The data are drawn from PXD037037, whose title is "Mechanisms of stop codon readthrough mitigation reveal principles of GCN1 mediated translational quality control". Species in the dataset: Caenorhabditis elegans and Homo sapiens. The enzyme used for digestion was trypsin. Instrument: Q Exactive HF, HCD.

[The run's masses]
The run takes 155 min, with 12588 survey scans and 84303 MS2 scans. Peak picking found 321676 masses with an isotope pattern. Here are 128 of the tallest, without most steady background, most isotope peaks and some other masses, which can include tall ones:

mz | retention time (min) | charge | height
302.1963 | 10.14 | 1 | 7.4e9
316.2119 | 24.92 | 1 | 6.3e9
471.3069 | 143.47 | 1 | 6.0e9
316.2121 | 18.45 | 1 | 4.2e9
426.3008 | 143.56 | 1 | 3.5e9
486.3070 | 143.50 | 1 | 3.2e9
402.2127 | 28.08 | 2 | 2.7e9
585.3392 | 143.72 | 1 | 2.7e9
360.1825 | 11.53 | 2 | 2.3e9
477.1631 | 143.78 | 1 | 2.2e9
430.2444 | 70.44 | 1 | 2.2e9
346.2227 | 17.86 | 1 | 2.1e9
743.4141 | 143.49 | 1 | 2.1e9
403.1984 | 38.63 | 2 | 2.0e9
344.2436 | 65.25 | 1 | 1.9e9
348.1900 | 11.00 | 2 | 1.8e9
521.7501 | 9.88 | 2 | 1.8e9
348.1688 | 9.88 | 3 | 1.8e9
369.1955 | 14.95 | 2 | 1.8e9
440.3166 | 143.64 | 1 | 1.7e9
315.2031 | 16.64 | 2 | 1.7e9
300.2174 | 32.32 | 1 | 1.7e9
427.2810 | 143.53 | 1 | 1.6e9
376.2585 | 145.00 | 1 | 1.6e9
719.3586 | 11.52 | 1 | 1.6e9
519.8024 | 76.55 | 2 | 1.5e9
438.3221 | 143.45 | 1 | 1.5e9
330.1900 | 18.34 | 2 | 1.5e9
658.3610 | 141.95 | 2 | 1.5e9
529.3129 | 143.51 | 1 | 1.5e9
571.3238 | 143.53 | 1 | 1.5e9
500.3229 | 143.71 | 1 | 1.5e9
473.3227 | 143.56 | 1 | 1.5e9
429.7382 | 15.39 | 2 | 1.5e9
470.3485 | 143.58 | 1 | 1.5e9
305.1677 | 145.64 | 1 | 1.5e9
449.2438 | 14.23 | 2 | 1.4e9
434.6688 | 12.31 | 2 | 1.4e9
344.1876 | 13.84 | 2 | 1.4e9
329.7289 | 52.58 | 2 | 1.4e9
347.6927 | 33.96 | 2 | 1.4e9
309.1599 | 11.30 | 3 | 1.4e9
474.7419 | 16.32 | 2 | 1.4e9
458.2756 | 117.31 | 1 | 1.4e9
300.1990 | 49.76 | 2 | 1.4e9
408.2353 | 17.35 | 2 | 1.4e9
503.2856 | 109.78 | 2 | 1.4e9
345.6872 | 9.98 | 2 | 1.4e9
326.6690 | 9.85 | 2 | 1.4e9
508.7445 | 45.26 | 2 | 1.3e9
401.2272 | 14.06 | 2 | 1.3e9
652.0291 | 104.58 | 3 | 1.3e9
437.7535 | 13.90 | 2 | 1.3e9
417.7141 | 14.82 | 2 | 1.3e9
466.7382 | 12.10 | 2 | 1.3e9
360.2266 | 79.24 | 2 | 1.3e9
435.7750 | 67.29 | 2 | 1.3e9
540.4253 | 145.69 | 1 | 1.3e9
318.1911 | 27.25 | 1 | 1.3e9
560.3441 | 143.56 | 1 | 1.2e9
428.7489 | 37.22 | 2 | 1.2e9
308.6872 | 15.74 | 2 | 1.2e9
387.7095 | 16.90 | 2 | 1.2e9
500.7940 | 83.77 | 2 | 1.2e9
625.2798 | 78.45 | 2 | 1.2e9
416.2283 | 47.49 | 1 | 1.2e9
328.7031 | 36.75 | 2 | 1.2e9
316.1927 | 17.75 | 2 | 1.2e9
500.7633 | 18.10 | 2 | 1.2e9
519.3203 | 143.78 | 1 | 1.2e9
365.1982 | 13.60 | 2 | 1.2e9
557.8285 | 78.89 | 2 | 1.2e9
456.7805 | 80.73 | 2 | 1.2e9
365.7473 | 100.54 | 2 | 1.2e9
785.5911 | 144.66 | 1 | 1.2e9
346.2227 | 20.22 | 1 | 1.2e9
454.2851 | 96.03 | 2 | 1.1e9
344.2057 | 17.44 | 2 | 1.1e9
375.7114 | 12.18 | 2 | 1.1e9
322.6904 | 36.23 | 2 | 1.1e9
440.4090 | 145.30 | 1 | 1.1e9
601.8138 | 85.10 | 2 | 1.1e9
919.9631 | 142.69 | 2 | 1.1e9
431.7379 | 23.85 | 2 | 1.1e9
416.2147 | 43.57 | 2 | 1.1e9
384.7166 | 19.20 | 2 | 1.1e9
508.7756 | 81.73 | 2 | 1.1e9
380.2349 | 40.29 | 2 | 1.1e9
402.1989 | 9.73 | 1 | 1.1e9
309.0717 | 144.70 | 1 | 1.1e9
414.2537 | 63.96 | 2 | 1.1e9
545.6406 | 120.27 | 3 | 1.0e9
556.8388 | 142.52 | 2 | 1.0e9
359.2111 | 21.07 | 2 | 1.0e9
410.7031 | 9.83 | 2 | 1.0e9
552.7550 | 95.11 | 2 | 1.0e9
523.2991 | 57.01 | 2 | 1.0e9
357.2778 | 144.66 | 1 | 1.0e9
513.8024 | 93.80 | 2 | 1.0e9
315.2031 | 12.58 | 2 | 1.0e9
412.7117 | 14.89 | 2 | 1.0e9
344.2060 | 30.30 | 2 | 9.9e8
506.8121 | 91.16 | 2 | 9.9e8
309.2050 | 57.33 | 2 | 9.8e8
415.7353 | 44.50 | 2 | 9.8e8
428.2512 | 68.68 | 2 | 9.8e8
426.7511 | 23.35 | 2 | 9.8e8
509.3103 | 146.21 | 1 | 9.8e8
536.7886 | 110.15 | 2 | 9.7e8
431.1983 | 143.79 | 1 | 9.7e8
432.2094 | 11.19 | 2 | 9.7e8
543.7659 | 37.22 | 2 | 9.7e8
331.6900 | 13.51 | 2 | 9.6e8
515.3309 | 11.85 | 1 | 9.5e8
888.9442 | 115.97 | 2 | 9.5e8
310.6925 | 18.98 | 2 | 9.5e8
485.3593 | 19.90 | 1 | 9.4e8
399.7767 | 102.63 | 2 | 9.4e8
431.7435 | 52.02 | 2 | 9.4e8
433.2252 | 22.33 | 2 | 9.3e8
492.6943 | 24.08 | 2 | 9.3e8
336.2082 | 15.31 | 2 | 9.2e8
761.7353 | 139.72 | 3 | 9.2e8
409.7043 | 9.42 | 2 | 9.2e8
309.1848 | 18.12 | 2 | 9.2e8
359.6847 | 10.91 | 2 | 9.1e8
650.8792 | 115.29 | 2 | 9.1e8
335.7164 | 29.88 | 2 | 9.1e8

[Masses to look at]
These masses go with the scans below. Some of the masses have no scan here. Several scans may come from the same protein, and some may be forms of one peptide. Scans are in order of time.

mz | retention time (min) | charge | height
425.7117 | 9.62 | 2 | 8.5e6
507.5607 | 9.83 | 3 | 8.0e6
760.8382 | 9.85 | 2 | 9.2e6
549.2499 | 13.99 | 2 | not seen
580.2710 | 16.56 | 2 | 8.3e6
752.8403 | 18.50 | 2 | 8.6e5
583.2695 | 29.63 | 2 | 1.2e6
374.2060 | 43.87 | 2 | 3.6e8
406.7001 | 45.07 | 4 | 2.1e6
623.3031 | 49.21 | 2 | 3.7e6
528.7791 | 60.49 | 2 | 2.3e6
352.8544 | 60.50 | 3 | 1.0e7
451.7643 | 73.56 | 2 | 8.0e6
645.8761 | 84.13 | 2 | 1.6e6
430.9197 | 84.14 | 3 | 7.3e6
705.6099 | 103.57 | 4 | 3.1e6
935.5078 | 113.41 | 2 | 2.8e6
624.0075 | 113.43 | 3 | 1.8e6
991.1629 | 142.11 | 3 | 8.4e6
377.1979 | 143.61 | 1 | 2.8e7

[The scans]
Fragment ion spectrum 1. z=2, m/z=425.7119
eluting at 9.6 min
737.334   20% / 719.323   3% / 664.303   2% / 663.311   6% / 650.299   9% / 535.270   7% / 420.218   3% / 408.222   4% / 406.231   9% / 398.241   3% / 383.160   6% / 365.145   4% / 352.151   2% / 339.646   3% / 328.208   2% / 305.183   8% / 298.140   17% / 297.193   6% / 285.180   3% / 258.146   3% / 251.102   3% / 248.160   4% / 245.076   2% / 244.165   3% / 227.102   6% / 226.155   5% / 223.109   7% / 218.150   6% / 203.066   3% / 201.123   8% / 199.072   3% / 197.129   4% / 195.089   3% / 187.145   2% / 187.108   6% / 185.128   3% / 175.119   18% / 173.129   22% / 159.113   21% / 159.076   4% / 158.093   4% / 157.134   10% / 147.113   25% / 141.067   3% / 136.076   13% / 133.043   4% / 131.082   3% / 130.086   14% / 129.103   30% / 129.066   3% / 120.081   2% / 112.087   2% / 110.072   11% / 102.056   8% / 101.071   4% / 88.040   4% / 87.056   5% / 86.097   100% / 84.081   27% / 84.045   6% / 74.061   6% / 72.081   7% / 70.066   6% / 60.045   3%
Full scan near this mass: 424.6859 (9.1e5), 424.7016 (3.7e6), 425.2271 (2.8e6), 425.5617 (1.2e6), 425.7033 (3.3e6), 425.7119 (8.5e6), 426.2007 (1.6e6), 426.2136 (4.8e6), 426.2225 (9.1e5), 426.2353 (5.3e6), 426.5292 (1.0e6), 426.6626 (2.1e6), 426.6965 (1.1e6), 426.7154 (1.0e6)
Candidates:
#1 LSDETGTK: 0.99
From: K Homology domain-containing protein (fubl-3, Q9BLA0)
Assigned peaks: {"60.045": "immonium S", "74.061": "immonium T", "84.045": "immonium E-H2O", "84.081": "immonium K-NH3", "86.097": "immonium L/I", "88.040": "immonium D", "102.056": "immonium E", "129.103": "y1-H2O", "130.086": "y1-NH3", "131.082": "internal TG-CO", "141.067": "internal TG-H2O", "147.113": "y1", "159.076": "internal TG", "173.129": "a2", "201.123": "b2", "203.066": "internal SD", "245.076": "internal DE", "248.160": "y2", "298.140": "b3-H2O", "305.183": "y3", "406.231": "y4", "535.270": "y5", "650.299": "y6", "719.323": "y7-H2O", "737.334": "y7"}

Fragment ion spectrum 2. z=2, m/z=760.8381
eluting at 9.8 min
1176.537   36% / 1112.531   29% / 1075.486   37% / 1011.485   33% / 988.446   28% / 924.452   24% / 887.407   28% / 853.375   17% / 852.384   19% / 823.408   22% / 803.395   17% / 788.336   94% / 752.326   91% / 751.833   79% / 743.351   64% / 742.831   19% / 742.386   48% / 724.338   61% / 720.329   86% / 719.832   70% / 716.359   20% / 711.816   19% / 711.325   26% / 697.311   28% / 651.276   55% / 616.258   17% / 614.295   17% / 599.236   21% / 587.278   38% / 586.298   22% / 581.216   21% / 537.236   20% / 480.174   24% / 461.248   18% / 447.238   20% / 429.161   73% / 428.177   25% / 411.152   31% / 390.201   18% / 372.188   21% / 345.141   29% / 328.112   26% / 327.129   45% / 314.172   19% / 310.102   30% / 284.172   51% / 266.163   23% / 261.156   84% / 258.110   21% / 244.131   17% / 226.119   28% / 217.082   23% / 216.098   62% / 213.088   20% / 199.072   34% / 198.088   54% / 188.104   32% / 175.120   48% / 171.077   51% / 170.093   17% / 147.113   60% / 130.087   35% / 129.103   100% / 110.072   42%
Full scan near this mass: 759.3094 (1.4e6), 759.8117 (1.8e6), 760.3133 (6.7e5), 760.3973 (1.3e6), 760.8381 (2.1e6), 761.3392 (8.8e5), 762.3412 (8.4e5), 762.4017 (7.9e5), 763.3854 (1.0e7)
Candidates:
#1 QSETSTVHNM[+15.9949]ENK: 0.99
From: HMG box domain-containing protein (penr-1, O16487)
Assigned peaks: {"110.072": "immonium H", "129.103": "y1-H2O", "130.087": "y1-NH3", "147.113": "y1", "188.104": "a2", "198.088": "b2-H2O", "199.072": "b2-NH3", "216.098": "b2", "217.082": "internal SE", "244.131": "y2-NH3", "261.156": "y2", "327.129": "b3-H2O", "328.112": "b3-NH3", "345.141": "b3", "372.188": "y3-H2O", "390.201": "y3", "428.177": "b4-H2O", "429.161": "b4-NH3", "537.236": "y4", "587.278": "y5-CH4SO", "616.258": "b6-H2O", "651.276": "y5", "724.338": "y6-CH4SO", "751.833": "precursor-H2O^2", "752.326": "precursor-NH3^2", "788.336": "y6", "823.408": "y7-CH4SO", "852.384": "b8-H2O", "853.375": "b8-NH3", "887.407": "y7", "924.452": "y8-CH4SO", "988.446": "y8", "1011.485": "y9-CH4SO", "1075.486": "y9", "1112.531": "y10-CH4SO", "1176.537": "y10"}

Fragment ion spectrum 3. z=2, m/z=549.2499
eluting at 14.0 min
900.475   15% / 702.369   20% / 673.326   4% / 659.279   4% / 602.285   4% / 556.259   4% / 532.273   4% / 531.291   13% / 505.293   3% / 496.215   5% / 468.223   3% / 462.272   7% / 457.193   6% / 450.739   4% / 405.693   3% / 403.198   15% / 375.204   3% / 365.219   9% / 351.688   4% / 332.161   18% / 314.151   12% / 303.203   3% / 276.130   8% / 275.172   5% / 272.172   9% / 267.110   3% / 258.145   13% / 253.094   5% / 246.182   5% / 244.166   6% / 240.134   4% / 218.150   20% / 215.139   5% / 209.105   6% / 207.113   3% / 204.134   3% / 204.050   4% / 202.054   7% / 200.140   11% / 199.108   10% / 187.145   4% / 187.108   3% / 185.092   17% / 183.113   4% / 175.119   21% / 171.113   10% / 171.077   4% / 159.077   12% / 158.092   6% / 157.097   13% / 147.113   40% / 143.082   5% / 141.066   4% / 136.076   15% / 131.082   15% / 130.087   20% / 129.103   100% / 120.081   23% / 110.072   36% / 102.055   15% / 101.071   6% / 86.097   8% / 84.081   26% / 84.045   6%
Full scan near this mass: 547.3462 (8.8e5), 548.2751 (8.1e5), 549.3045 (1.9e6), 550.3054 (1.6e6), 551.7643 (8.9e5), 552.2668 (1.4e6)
Candidates:
#1 SAEHAYYEK: 0.99
From: Saposin B-type domain-containing protein (CELE_F07G6.10, A3FPJ3)
Assigned peaks: {"84.045": "immonium E-H2O", "84.081": "immonium K-NH3", "102.055": "immonium E", "110.072": "immonium H", "129.103": "y1-H2O", "130.087": "y1-NH3", "131.082": "a2", "136.076": "immonium Y", "141.066": "b2-H2O", "147.113": "y1", "159.077": "b2", "258.145": "y2-H2O", "405.693": "y6^2", "468.223": "a5", "496.215": "b5", "602.285": "y4", "659.279": "b6", "673.326": "y5"}

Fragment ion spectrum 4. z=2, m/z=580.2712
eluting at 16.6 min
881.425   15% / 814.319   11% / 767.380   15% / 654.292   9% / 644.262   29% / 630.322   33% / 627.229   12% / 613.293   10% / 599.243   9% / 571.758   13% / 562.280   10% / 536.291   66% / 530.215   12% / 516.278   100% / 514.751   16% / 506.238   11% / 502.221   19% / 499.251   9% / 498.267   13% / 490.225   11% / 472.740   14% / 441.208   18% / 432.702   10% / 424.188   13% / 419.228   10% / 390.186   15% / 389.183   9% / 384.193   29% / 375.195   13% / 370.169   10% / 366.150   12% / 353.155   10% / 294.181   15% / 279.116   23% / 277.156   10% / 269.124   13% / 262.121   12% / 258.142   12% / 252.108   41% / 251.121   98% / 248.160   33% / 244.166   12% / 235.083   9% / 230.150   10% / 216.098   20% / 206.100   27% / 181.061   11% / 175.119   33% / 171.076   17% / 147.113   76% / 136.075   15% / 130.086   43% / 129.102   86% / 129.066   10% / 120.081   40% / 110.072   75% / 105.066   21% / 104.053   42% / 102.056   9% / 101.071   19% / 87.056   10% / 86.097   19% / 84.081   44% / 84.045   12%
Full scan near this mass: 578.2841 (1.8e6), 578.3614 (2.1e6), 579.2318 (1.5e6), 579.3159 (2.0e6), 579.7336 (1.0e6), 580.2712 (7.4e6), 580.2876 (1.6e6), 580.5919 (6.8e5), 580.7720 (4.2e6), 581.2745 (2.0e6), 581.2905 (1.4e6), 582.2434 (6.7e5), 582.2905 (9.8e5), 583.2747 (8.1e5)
Candidates:
#1 MFNHNPGNTK: 0.99
From: MD-2-related lipid-recognition domain-containing protein (C17F4.7, Q9BKP8)
Assigned peaks: {"84.081": "immonium K-NH3", "87.056": "immonium N", "104.053": "immonium M", "110.072": "immonium H", "120.081": "immonium F", "129.102": "y1-H2O", "130.086": "y1-NH3", "147.113": "y1", "216.098": "internal NT", "230.150": "y2-H2O", "248.160": "y2", "251.121": "a2", "252.108": "internal NH", "262.121": "internal FN", "269.124": "internal NPG", "279.116": "b2", "366.150": "internal NHN", "370.169": "internal PGNT", "384.193": "y7^2", "419.228": "y4", "432.702": "y8-NH3^2", "498.267": "y5-H2O", "499.251": "y5-NH3", "502.221": "a4", "506.238": "y9-NH3^2", "514.751": "y9^2", "516.278": "y5", "530.215": "b4", "571.758": "precursor-NH3^2", "613.293": "y6-NH3", "627.229": "b5-NH3", "630.322": "y6", "644.262": "b5", "767.380": "y7", "881.425": "y8"}

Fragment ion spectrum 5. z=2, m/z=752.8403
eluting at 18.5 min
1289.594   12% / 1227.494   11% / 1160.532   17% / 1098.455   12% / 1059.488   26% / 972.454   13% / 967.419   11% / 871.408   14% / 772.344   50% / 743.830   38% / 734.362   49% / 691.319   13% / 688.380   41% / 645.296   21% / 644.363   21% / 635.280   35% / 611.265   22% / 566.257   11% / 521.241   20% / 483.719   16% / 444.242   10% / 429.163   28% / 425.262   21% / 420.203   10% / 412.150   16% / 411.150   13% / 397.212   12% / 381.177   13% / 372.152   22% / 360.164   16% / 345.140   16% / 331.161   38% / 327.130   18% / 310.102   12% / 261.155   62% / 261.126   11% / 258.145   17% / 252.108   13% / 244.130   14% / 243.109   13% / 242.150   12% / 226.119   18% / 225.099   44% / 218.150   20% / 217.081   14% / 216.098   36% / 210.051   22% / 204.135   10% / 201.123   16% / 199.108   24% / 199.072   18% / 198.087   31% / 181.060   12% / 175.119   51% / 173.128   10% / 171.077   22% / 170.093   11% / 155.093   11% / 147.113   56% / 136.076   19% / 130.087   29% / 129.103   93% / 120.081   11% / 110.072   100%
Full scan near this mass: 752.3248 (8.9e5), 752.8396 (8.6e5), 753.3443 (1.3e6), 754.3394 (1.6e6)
Compared with scan 2, this peptide measures about 16.00 Da lighter. Shared peaks include that scan's b2, b3, y1 and y2. Moved by the same mass: scan 2's y4 to 521.241, y5 to 635.280, y6 to 772.344, y7 to 871.408, y8 to 972.454.
Candidates:
#1 QSETSTVHNMENK: 0.99
From: HMG box domain-containing protein (penr-1, O16487)
Assigned peaks: {"110.072": "immonium H", "129.103": "y1-H2O", "130.087": "y1-NH3", "147.113": "y1", "173.128": "internal TV-CO", "198.087": "b2-H2O", "199.072": "b2-NH3", "201.123": "internal TV", "216.098": "b2", "217.081": "internal SE", "244.130": "y2-NH3", "252.108": "internal HN", "261.155": "y2", "327.130": "b3-H2O", "345.140": "b3", "429.163": "b4-NH3", "483.719": "b9-H2O^2", "521.241": "y4", "635.280": "y5", "645.296": "y11^2", "743.830": "precursor-H2O^2", "772.344": "y6", "871.408": "y7", "967.419": "b9-NH3", "972.454": "y8", "1059.488": "y9", "1098.455": "b10-NH3", "1160.532": "y10", "1227.494": "b11-NH3", "1289.594": "y11"}

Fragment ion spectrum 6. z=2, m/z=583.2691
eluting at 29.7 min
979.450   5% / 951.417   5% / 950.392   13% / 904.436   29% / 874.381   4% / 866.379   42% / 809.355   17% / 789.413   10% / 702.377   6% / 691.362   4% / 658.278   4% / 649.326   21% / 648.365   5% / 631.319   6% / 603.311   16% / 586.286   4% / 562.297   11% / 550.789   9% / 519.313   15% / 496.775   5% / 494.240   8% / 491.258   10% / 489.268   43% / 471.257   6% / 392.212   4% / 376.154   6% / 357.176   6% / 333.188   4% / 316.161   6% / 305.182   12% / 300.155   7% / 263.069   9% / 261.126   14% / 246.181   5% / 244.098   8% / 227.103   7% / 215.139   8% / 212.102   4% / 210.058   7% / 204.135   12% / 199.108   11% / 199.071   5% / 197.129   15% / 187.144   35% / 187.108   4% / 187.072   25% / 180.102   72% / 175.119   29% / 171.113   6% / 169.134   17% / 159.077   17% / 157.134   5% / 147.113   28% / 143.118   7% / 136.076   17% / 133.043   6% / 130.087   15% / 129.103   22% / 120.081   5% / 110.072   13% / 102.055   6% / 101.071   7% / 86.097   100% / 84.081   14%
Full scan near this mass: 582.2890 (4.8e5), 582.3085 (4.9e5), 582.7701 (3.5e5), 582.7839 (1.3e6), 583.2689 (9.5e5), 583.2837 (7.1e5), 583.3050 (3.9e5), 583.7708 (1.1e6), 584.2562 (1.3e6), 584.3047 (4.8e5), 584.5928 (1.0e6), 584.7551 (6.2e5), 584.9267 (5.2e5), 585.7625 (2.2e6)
Candidates:
#1 DALGC[+57.0215]SASASAR: 0.99
From: Nucleoporin_N domain-containing protein (npp-8, Q95Y15)
Assigned peaks: {"86.097": "immonium L/I", "133.043": "immonium C(cam)", "159.077": "a2", "175.119": "y1", "187.072": "b2", "300.155": "b3", "316.161": "y3-NH3", "333.188": "y3", "357.176": "b4", "491.258": "y5", "562.297": "y6", "631.319": "y7-H2O", "649.326": "y7", "809.355": "y8", "866.379": "y9"}

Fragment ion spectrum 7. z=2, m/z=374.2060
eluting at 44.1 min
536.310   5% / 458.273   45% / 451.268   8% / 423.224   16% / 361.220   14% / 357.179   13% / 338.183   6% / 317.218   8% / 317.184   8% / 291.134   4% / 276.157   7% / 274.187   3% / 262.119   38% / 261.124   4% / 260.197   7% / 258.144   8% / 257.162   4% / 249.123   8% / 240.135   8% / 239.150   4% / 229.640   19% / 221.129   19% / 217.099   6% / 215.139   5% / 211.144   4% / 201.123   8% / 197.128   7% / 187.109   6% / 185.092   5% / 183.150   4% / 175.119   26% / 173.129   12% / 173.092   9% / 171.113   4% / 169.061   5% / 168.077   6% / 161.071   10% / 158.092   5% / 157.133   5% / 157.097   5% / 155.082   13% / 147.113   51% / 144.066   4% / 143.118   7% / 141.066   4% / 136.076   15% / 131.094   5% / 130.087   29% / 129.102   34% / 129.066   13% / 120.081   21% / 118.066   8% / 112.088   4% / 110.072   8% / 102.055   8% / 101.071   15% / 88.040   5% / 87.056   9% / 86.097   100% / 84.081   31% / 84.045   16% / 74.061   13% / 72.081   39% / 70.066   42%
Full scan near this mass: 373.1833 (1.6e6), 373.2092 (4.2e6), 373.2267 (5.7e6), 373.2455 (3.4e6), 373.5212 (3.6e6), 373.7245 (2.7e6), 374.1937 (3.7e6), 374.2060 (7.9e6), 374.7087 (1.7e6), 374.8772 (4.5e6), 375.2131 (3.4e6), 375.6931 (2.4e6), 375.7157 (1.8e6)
Candidates: not identified

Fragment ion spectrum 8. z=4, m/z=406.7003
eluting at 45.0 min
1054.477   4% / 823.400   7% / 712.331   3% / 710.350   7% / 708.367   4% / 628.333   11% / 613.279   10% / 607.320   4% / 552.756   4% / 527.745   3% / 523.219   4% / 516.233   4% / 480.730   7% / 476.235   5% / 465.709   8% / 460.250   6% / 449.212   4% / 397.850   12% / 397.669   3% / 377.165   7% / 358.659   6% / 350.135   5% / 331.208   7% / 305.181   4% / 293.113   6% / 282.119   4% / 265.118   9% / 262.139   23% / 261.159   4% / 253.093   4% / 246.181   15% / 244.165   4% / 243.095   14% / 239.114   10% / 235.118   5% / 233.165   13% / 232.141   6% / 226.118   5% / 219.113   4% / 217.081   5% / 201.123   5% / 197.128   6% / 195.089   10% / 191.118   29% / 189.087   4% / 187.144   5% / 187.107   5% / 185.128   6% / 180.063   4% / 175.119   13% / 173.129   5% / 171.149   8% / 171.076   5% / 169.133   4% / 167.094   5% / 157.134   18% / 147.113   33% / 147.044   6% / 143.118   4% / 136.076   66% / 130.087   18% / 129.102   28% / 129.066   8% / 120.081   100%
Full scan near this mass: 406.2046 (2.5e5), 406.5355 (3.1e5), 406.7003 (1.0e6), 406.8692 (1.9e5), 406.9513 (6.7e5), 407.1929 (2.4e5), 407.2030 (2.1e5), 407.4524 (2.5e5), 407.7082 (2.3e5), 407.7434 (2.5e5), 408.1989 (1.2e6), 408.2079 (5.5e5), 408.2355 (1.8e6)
Candidates:
#1 AFLTHGAESPHVDDK: 0.99
From: L-serine deaminase (srdh-1, Q21080)
Assigned peaks: {"120.081": "immonium F", "129.102": "y1-H2O", "130.087": "y1-NH3", "147.113": "y1", "189.087": "y3^2", "191.118": "a2", "219.113": "b2", "262.139": "y2", "377.165": "y3", "397.850": "y11^3", "449.212": "internal PHVD", "476.235": "y4", "527.745": "y10^2", "710.350": "y6", "1054.477": "y10"}
Looks chimeric with: LSGHDTFEVGR (3+), giving y1 175.119, b2 201.123, y2 232.141, y3 331.208, y4 460.250, y5 607.320, y6 708.367

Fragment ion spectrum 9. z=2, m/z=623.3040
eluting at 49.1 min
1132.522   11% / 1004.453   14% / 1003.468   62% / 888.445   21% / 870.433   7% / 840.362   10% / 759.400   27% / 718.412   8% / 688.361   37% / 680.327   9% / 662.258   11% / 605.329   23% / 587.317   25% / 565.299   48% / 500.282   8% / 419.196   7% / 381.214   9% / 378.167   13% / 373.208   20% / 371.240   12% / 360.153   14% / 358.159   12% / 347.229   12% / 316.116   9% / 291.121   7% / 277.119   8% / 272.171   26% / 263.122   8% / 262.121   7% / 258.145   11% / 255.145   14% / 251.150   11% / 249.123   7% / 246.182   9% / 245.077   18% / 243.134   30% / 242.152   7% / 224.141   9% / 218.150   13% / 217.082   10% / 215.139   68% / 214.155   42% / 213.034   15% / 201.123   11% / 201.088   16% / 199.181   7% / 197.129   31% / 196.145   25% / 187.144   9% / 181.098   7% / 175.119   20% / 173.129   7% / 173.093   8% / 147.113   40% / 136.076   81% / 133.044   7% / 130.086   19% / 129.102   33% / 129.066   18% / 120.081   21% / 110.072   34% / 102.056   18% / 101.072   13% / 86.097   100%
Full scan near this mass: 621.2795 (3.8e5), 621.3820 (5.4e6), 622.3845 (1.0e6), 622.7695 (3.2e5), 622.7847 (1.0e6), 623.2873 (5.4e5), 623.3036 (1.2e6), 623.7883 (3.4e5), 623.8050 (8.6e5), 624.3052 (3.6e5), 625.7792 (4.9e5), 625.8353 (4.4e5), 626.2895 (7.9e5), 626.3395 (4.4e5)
Candidates:
#1 LEDEATSEVPR: 0.99
From: Nucleoporin_N domain-containing protein (npp-8, Q95Y15)
Assigned peaks: {"86.097": "immonium L/I", "102.056": "immonium E", "175.119": "y1", "215.139": "a2", "243.134": "b2", "255.145": "y2-NH3", "272.171": "y2", "316.116": "internal DEA", "358.159": "b3", "371.240": "y3", "500.282": "y4", "587.317": "y5", "688.361": "y6", "759.400": "y7", "870.433": "y8-H2O", "888.445": "y8", "1003.468": "y9", "1132.522": "y10"}

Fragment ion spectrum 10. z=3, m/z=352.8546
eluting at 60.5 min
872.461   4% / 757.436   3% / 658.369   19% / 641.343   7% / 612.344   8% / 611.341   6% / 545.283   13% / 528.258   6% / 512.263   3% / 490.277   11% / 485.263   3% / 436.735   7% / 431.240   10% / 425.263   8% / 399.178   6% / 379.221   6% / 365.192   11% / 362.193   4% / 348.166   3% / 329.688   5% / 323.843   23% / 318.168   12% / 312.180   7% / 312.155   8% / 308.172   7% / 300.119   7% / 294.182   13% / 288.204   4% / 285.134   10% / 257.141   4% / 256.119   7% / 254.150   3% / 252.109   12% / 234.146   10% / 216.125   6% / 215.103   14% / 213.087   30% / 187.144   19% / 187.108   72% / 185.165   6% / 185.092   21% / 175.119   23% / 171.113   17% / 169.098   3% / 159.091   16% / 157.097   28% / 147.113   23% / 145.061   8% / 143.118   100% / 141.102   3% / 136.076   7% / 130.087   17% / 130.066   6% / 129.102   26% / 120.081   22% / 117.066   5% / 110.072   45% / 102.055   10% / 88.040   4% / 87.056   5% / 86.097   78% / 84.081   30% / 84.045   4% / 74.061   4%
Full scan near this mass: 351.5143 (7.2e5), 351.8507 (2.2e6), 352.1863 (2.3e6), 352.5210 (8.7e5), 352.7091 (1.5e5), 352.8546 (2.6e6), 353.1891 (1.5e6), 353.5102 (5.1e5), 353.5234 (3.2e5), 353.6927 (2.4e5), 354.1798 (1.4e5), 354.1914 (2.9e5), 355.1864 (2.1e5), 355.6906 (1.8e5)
Candidates:
#1 SPDVLNHFK: 0.99
From: AP-1 complex subunit gamma (apg-1, Q8WQB3)
Assigned peaks: {"74.061": "y1^2", "84.081": "immonium K-NH3", "86.097": "immonium L/I", "87.056": "immonium N", "88.040": "immonium D", "110.072": "immonium H", "120.081": "immonium F", "129.102": "y1-H2O", "130.087": "y1-NH3", "147.113": "y1", "157.097": "a2", "185.092": "b2", "216.125": "y3^2", "294.182": "y2", "300.119": "b3", "312.155": "internal PDV", "323.843": "y8^3", "329.688": "y5^2", "365.192": "internal LNH", "379.221": "y6^2", "399.178": "internal NHF", "431.240": "y3", "436.735": "y7^2", "485.263": "y8^2", "512.263": "internal LNHF", "528.258": "y4-NH3", "545.283": "y4", "641.343": "y5-NH3", "658.369": "y5", "757.436": "y6", "872.461": "y7"}

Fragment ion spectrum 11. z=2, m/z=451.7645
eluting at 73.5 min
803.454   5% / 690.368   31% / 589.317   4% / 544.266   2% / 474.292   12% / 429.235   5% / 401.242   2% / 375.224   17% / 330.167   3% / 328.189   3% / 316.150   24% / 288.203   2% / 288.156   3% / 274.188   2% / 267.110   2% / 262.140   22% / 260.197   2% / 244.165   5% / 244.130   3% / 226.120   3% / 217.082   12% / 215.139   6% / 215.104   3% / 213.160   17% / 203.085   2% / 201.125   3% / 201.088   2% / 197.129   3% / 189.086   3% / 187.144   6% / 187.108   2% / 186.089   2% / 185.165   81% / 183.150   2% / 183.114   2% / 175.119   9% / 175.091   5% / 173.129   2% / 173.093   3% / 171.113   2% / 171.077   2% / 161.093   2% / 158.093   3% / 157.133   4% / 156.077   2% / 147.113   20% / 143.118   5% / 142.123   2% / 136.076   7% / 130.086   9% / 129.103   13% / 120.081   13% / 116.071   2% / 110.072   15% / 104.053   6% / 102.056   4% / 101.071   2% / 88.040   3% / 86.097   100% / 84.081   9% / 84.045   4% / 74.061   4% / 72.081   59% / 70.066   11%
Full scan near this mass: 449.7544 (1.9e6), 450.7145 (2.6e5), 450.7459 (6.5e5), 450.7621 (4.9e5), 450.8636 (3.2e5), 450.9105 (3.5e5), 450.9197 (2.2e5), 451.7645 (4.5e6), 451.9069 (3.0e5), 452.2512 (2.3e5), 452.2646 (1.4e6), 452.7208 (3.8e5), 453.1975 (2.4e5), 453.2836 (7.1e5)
Candidates:
#1 VITDVLDK: 0.99
From: Nucleoporin_N domain-containing protein (npp-8, Q95Y15)
Assigned peaks: {"72.081": "immonium V", "74.061": "immonium T", "84.081": "immonium K-NH3", "86.097": "immonium L/I", "88.040": "immonium D", "129.103": "y1-H2O", "130.086": "y1-NH3", "147.113": "y1", "185.165": "a2", "187.108": "internal DV-CO", "187.144": "internal IT-CO", "189.086": "internal TD-CO", "197.129": "internal IT-H2O", "213.160": "b2", "215.104": "internal DV", "215.139": "internal IT", "217.082": "internal TD", "244.130": "y2-H2O", "262.140": "y2", "316.150": "internal TDV", "328.189": "internal DVL", "330.167": "internal ITD", "375.224": "y3", "401.242": "a4", "429.235": "b4", "474.292": "y4", "589.317": "y5", "690.368": "y6", "803.454": "y7"}

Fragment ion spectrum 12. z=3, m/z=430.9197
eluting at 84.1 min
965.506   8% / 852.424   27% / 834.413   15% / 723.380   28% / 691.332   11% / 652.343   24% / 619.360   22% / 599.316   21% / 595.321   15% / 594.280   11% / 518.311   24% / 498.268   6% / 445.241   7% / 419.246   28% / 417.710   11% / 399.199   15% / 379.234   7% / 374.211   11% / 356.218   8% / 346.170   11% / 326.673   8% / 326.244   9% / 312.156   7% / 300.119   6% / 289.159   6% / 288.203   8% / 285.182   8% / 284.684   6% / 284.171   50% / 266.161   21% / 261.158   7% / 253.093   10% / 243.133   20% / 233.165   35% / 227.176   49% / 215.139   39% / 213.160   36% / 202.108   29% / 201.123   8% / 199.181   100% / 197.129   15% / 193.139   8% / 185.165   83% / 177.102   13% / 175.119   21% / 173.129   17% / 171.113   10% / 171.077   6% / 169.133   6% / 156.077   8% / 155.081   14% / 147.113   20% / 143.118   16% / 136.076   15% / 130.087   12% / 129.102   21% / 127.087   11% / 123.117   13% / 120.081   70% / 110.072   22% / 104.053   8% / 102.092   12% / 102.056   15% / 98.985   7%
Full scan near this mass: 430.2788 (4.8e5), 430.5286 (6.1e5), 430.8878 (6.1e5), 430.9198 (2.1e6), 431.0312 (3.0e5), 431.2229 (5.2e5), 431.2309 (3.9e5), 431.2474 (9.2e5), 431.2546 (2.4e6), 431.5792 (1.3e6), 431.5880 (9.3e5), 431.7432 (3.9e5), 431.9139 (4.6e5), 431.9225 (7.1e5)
Candidates:
#1 VLLIEAGPVDHK: 0.99
From: Glucose-methanol-choline oxidoreductase N-terminal domain-containing protein (chdh-1, Q18429)
Assigned peaks: {"102.056": "immonium E", "110.072": "immonium H", "129.102": "y1-H2O", "130.087": "y1-NH3", "147.113": "y1", "185.165": "a2", "213.160": "b2", "266.161": "y2-H2O", "284.171": "y2", "289.159": "y5-H2O^2", "312.156": "internal PVD", "326.244": "b3", "326.673": "y6^2", "356.218": "internal LIE", "399.199": "y3", "417.710": "y8-H2O^2", "498.268": "y4", "595.321": "y5", "652.343": "y6", "723.380": "y7", "834.413": "y8-H2O", "852.424": "y8", "965.506": "y9"}

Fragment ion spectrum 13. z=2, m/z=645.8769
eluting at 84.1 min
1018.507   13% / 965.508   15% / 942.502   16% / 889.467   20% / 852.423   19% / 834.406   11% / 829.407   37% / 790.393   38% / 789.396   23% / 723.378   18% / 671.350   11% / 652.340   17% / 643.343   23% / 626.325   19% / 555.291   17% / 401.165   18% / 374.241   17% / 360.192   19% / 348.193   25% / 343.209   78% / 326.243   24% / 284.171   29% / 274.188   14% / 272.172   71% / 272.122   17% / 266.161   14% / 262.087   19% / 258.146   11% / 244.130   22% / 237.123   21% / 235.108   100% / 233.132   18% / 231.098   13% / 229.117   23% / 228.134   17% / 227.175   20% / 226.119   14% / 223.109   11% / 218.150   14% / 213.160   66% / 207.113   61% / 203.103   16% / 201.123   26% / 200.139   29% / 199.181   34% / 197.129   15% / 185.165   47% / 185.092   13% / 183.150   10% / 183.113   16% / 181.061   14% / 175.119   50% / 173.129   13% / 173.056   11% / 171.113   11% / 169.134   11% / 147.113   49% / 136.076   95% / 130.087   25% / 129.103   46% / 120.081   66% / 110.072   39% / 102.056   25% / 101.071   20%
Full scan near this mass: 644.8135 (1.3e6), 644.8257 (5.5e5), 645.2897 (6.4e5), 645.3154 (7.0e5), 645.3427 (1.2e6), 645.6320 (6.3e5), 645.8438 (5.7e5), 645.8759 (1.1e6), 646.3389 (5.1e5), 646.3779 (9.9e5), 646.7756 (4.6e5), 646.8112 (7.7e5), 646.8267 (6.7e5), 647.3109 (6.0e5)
Same neutral mass as scan 12, at another charge and at about the same time. Recurring here: scan 12's b2, b3, y1, y2, y6, y7, y8 and y9.
Candidates:
#1 VLLIEAGPVDHK: 0.99
From: Glucose-methanol-choline oxidoreductase N-terminal domain-containing protein (chdh-1, Q18429)
Assigned peaks: {"102.056": "immonium E", "110.072": "immonium H", "129.103": "y1-H2O", "130.087": "y1-NH3", "147.113": "y1", "185.165": "a2", "213.160": "b2", "226.119": "internal AGP", "266.161": "y2-H2O", "284.171": "y2", "326.243": "b3", "652.340": "y6", "723.378": "y7", "834.406": "y8-H2O", "852.423": "y8", "965.508": "y9"}

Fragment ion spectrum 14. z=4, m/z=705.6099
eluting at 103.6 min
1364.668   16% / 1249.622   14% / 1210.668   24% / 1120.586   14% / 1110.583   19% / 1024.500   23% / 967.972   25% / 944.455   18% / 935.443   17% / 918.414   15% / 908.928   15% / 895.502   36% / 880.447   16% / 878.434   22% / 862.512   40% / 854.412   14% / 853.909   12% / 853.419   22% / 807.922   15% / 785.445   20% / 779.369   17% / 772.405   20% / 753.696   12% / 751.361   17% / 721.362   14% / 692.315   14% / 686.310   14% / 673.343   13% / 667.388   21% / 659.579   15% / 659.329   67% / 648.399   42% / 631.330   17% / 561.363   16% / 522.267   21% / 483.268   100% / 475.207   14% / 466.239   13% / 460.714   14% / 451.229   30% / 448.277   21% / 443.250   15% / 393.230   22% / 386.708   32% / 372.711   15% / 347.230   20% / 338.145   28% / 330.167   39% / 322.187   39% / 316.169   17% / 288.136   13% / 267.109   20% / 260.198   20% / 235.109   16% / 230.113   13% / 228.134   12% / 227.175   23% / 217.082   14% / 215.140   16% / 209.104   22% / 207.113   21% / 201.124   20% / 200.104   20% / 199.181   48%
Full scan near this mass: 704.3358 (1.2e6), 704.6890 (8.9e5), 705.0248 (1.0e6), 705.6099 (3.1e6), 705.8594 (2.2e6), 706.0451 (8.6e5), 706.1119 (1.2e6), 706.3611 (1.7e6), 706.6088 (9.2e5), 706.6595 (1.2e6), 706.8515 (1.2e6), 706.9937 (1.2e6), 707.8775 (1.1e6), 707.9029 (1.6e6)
Candidates:
#1 IAHEAHILTQFGHDETSFHSITSIK: 0.99
From: Nucleoporin_N domain-containing protein (npp-8, Q95Y15)
Assigned peaks: {"199.181": "internal IL-CO", "201.124": "internal SI", "207.113": "internal SF-CO", "209.104": "internal AH", "215.140": "internal LT", "227.175": "internal IL", "230.113": "internal TQ", "235.109": "internal SF", "260.198": "y2", "267.109": "internal HE", "322.187": "b3", "330.167": "b6^2", "338.145": "internal AHE", "347.230": "y3", "386.708": "b7^2", "393.230": "y7^2", "443.250": "b8^2", "448.277": "y4", "451.229": "b4", "475.207": "internal HEAH", "522.267": "b5", "561.363": "y5", "631.330": "b11^2", "648.399": "y6", "659.329": "b6", "659.579": "y23^4", "751.361": "y13^2", "753.696": "b20^3", "772.405": "b7", "785.445": "y7", "853.419": "y15^2", "908.928": "y16-NH3^2", "935.443": "b17-H2O^2", "944.455": "b17^2", "967.972": "y17^2", "1024.500": "y18^2", "1120.586": "y10", "1249.622": "y11", "1364.668": "y12"}

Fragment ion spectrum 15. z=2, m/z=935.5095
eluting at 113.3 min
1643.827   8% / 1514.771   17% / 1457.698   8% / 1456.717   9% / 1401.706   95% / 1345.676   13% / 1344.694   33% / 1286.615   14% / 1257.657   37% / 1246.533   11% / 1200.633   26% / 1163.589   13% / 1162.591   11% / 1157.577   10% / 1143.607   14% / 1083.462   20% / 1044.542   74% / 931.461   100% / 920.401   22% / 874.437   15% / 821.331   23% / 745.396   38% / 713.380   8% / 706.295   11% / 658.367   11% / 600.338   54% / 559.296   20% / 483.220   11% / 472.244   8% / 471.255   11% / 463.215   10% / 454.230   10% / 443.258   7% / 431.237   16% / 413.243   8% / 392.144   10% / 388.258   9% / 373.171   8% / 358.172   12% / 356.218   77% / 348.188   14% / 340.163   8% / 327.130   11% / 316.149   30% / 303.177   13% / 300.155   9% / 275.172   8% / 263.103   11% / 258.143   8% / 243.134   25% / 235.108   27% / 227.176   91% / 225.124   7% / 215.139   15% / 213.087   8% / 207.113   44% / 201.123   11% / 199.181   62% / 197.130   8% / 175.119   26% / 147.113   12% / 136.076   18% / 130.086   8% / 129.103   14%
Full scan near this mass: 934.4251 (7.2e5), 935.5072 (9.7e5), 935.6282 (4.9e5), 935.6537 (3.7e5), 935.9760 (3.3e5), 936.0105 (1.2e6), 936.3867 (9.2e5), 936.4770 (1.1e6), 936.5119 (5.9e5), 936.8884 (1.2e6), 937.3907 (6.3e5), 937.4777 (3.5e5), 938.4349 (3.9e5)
Candidates:
#1 ILEIGSGGVIGESVQQQR: 0.99
From: Nucleoporin_N domain-containing protein (npp-8, Q95Y15)
Assigned peaks: {"175.119": "y1", "199.181": "a2", "215.139": "internal LE-CO", "225.124": "internal LE-H2O", "227.176": "b2", "243.134": "internal LE", "258.143": "internal IGS", "300.155": "internal EIG", "303.177": "y2", "316.149": "internal ESV", "356.218": "b3", "373.171": "internal GESV", "413.243": "internal LEIG", "431.237": "y3", "559.296": "y4", "658.367": "y5", "745.396": "y6", "874.437": "y7", "931.461": "y8", "1044.542": "y9", "1143.607": "y10", "1200.633": "y11", "1257.657": "y12", "1344.694": "y13", "1401.706": "y14", "1643.827": "y16"}
Looks chimeric with: SFFDEYYVDNEDGSGK (2+), giving y1 147.113, b2 235.108, y4 348.188, y5 463.215, y8 821.331, y9 920.401, y10 1083.462

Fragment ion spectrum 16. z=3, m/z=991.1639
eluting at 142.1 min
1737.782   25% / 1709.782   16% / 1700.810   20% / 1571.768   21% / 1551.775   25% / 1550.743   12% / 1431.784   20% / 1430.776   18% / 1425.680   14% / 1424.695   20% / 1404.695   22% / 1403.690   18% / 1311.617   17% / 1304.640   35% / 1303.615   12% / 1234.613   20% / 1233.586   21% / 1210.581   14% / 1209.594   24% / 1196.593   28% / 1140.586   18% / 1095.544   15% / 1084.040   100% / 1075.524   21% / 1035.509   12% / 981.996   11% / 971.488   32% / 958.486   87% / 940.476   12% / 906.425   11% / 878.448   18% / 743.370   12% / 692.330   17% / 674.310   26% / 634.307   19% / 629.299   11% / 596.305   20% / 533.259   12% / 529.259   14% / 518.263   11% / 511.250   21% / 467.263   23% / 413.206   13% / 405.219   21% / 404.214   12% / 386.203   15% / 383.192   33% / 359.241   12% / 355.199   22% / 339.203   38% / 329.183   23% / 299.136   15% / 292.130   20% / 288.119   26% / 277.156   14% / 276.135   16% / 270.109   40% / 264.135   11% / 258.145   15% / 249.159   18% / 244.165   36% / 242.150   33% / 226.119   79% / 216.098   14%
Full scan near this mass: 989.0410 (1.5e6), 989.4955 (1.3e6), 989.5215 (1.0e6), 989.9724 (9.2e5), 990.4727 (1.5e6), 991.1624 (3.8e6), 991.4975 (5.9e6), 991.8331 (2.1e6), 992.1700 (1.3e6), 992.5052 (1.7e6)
Candidates:
#1 EASLQYIPQLQEFLDTHPNLTEEQK: 0.99
From: HMG box domain-containing protein (penr-1, O16487)
Assigned peaks: {"226.119": "internal PQ", "242.150": "internal LQ", "249.159": "internal YI-CO", "258.145": "y2-NH3", "264.135": "internal QY-CO", "270.109": "b3-H2O", "277.156": "internal YI", "288.119": "b3", "292.130": "internal QY", "329.183": "internal SLQ", "339.203": "internal IPQ", "383.192": "b4-H2O", "386.203": "y3-H2O", "404.214": "y3", "467.263": "internal PQLQ", "511.250": "b5-H2O", "518.263": "internal LQEF", "529.259": "b5", "533.259": "y4", "596.305": "internal PQLQE", "634.307": "y5", "674.310": "b6-H2O", "692.330": "b6", "743.370": "internal PQLQEF", "906.425": "y15-NH3^2", "940.476": "y8-H2O", "958.486": "y8", "971.488": "y16^2", "1035.509": "y17^2", "1075.524": "y18-NH3^2", "1084.040": "y18^2", "1095.544": "y9", "1140.586": "y19^2", "1196.593": "y10", "1311.617": "y11", "1404.695": "b24-NH3^2", "1424.695": "y12", "1571.768": "y13", "1700.810": "y14"}

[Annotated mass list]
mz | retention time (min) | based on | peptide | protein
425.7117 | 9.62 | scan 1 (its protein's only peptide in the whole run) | LSDETGTK | fubl-3 (rests on one peptide)
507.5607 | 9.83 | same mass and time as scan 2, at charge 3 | QSETSTVHNM[+15.9949]ENK | penr-1
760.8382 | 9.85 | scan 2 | QSETSTVHNM[+15.9949]ENK | penr-1
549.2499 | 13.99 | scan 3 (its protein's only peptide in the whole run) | SAEHAYYEK | Saposin B-type domain-containing protein (A3FPJ3) (rests on one peptide)
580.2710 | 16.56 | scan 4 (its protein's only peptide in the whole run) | MFNHNPGNTK | C17F4.7 (rests on one peptide)
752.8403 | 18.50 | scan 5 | QSETSTVHNMENK | penr-1
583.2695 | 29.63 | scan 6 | DALGC[+57.0215]SASASAR | npp-8
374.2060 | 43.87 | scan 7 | unassigned | -
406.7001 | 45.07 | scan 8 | AFLTHGAESPHVDDK | srdh-1
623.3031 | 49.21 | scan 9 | LEDEATSEVPR | npp-8
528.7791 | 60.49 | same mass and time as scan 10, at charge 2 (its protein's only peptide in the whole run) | SPDVLNHFK | apg-1 (rests on one peptide)
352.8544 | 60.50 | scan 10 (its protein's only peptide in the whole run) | SPDVLNHFK | apg-1 (rests on one peptide)
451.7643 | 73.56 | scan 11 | VITDVLDK | npp-8
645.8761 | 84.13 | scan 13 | VLLIEAGPVDHK | chdh-1
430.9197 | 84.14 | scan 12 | VLLIEAGPVDHK | chdh-1
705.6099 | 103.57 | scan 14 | IAHEAHILTQFGHDETSFHSITSIK | npp-8
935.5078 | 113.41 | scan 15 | ILEIGSGGVIGESVQQQR | npp-8
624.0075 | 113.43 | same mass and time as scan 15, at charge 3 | ILEIGSGGVIGESVQQQR | npp-8
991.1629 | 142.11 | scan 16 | EASLQYIPQLQEFLDTHPNLTEEQK | penr-1
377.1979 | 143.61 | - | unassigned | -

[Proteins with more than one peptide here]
- Scans 2, 5 and 16: 2 peptides of HMG box domain-containing protein (penr-1, O16487). These scans cover residues 90-102 and 212-236 of its 317 residues.
- Scans 6, 9, 11, 14 and 15: 5 peptides of Nucleoporin_N domain-containing protein (npp-8, Q95Y15). These scans cover residues 294-318, 938-956, 1096-1107 and 1205-1222 of its 1340 residues.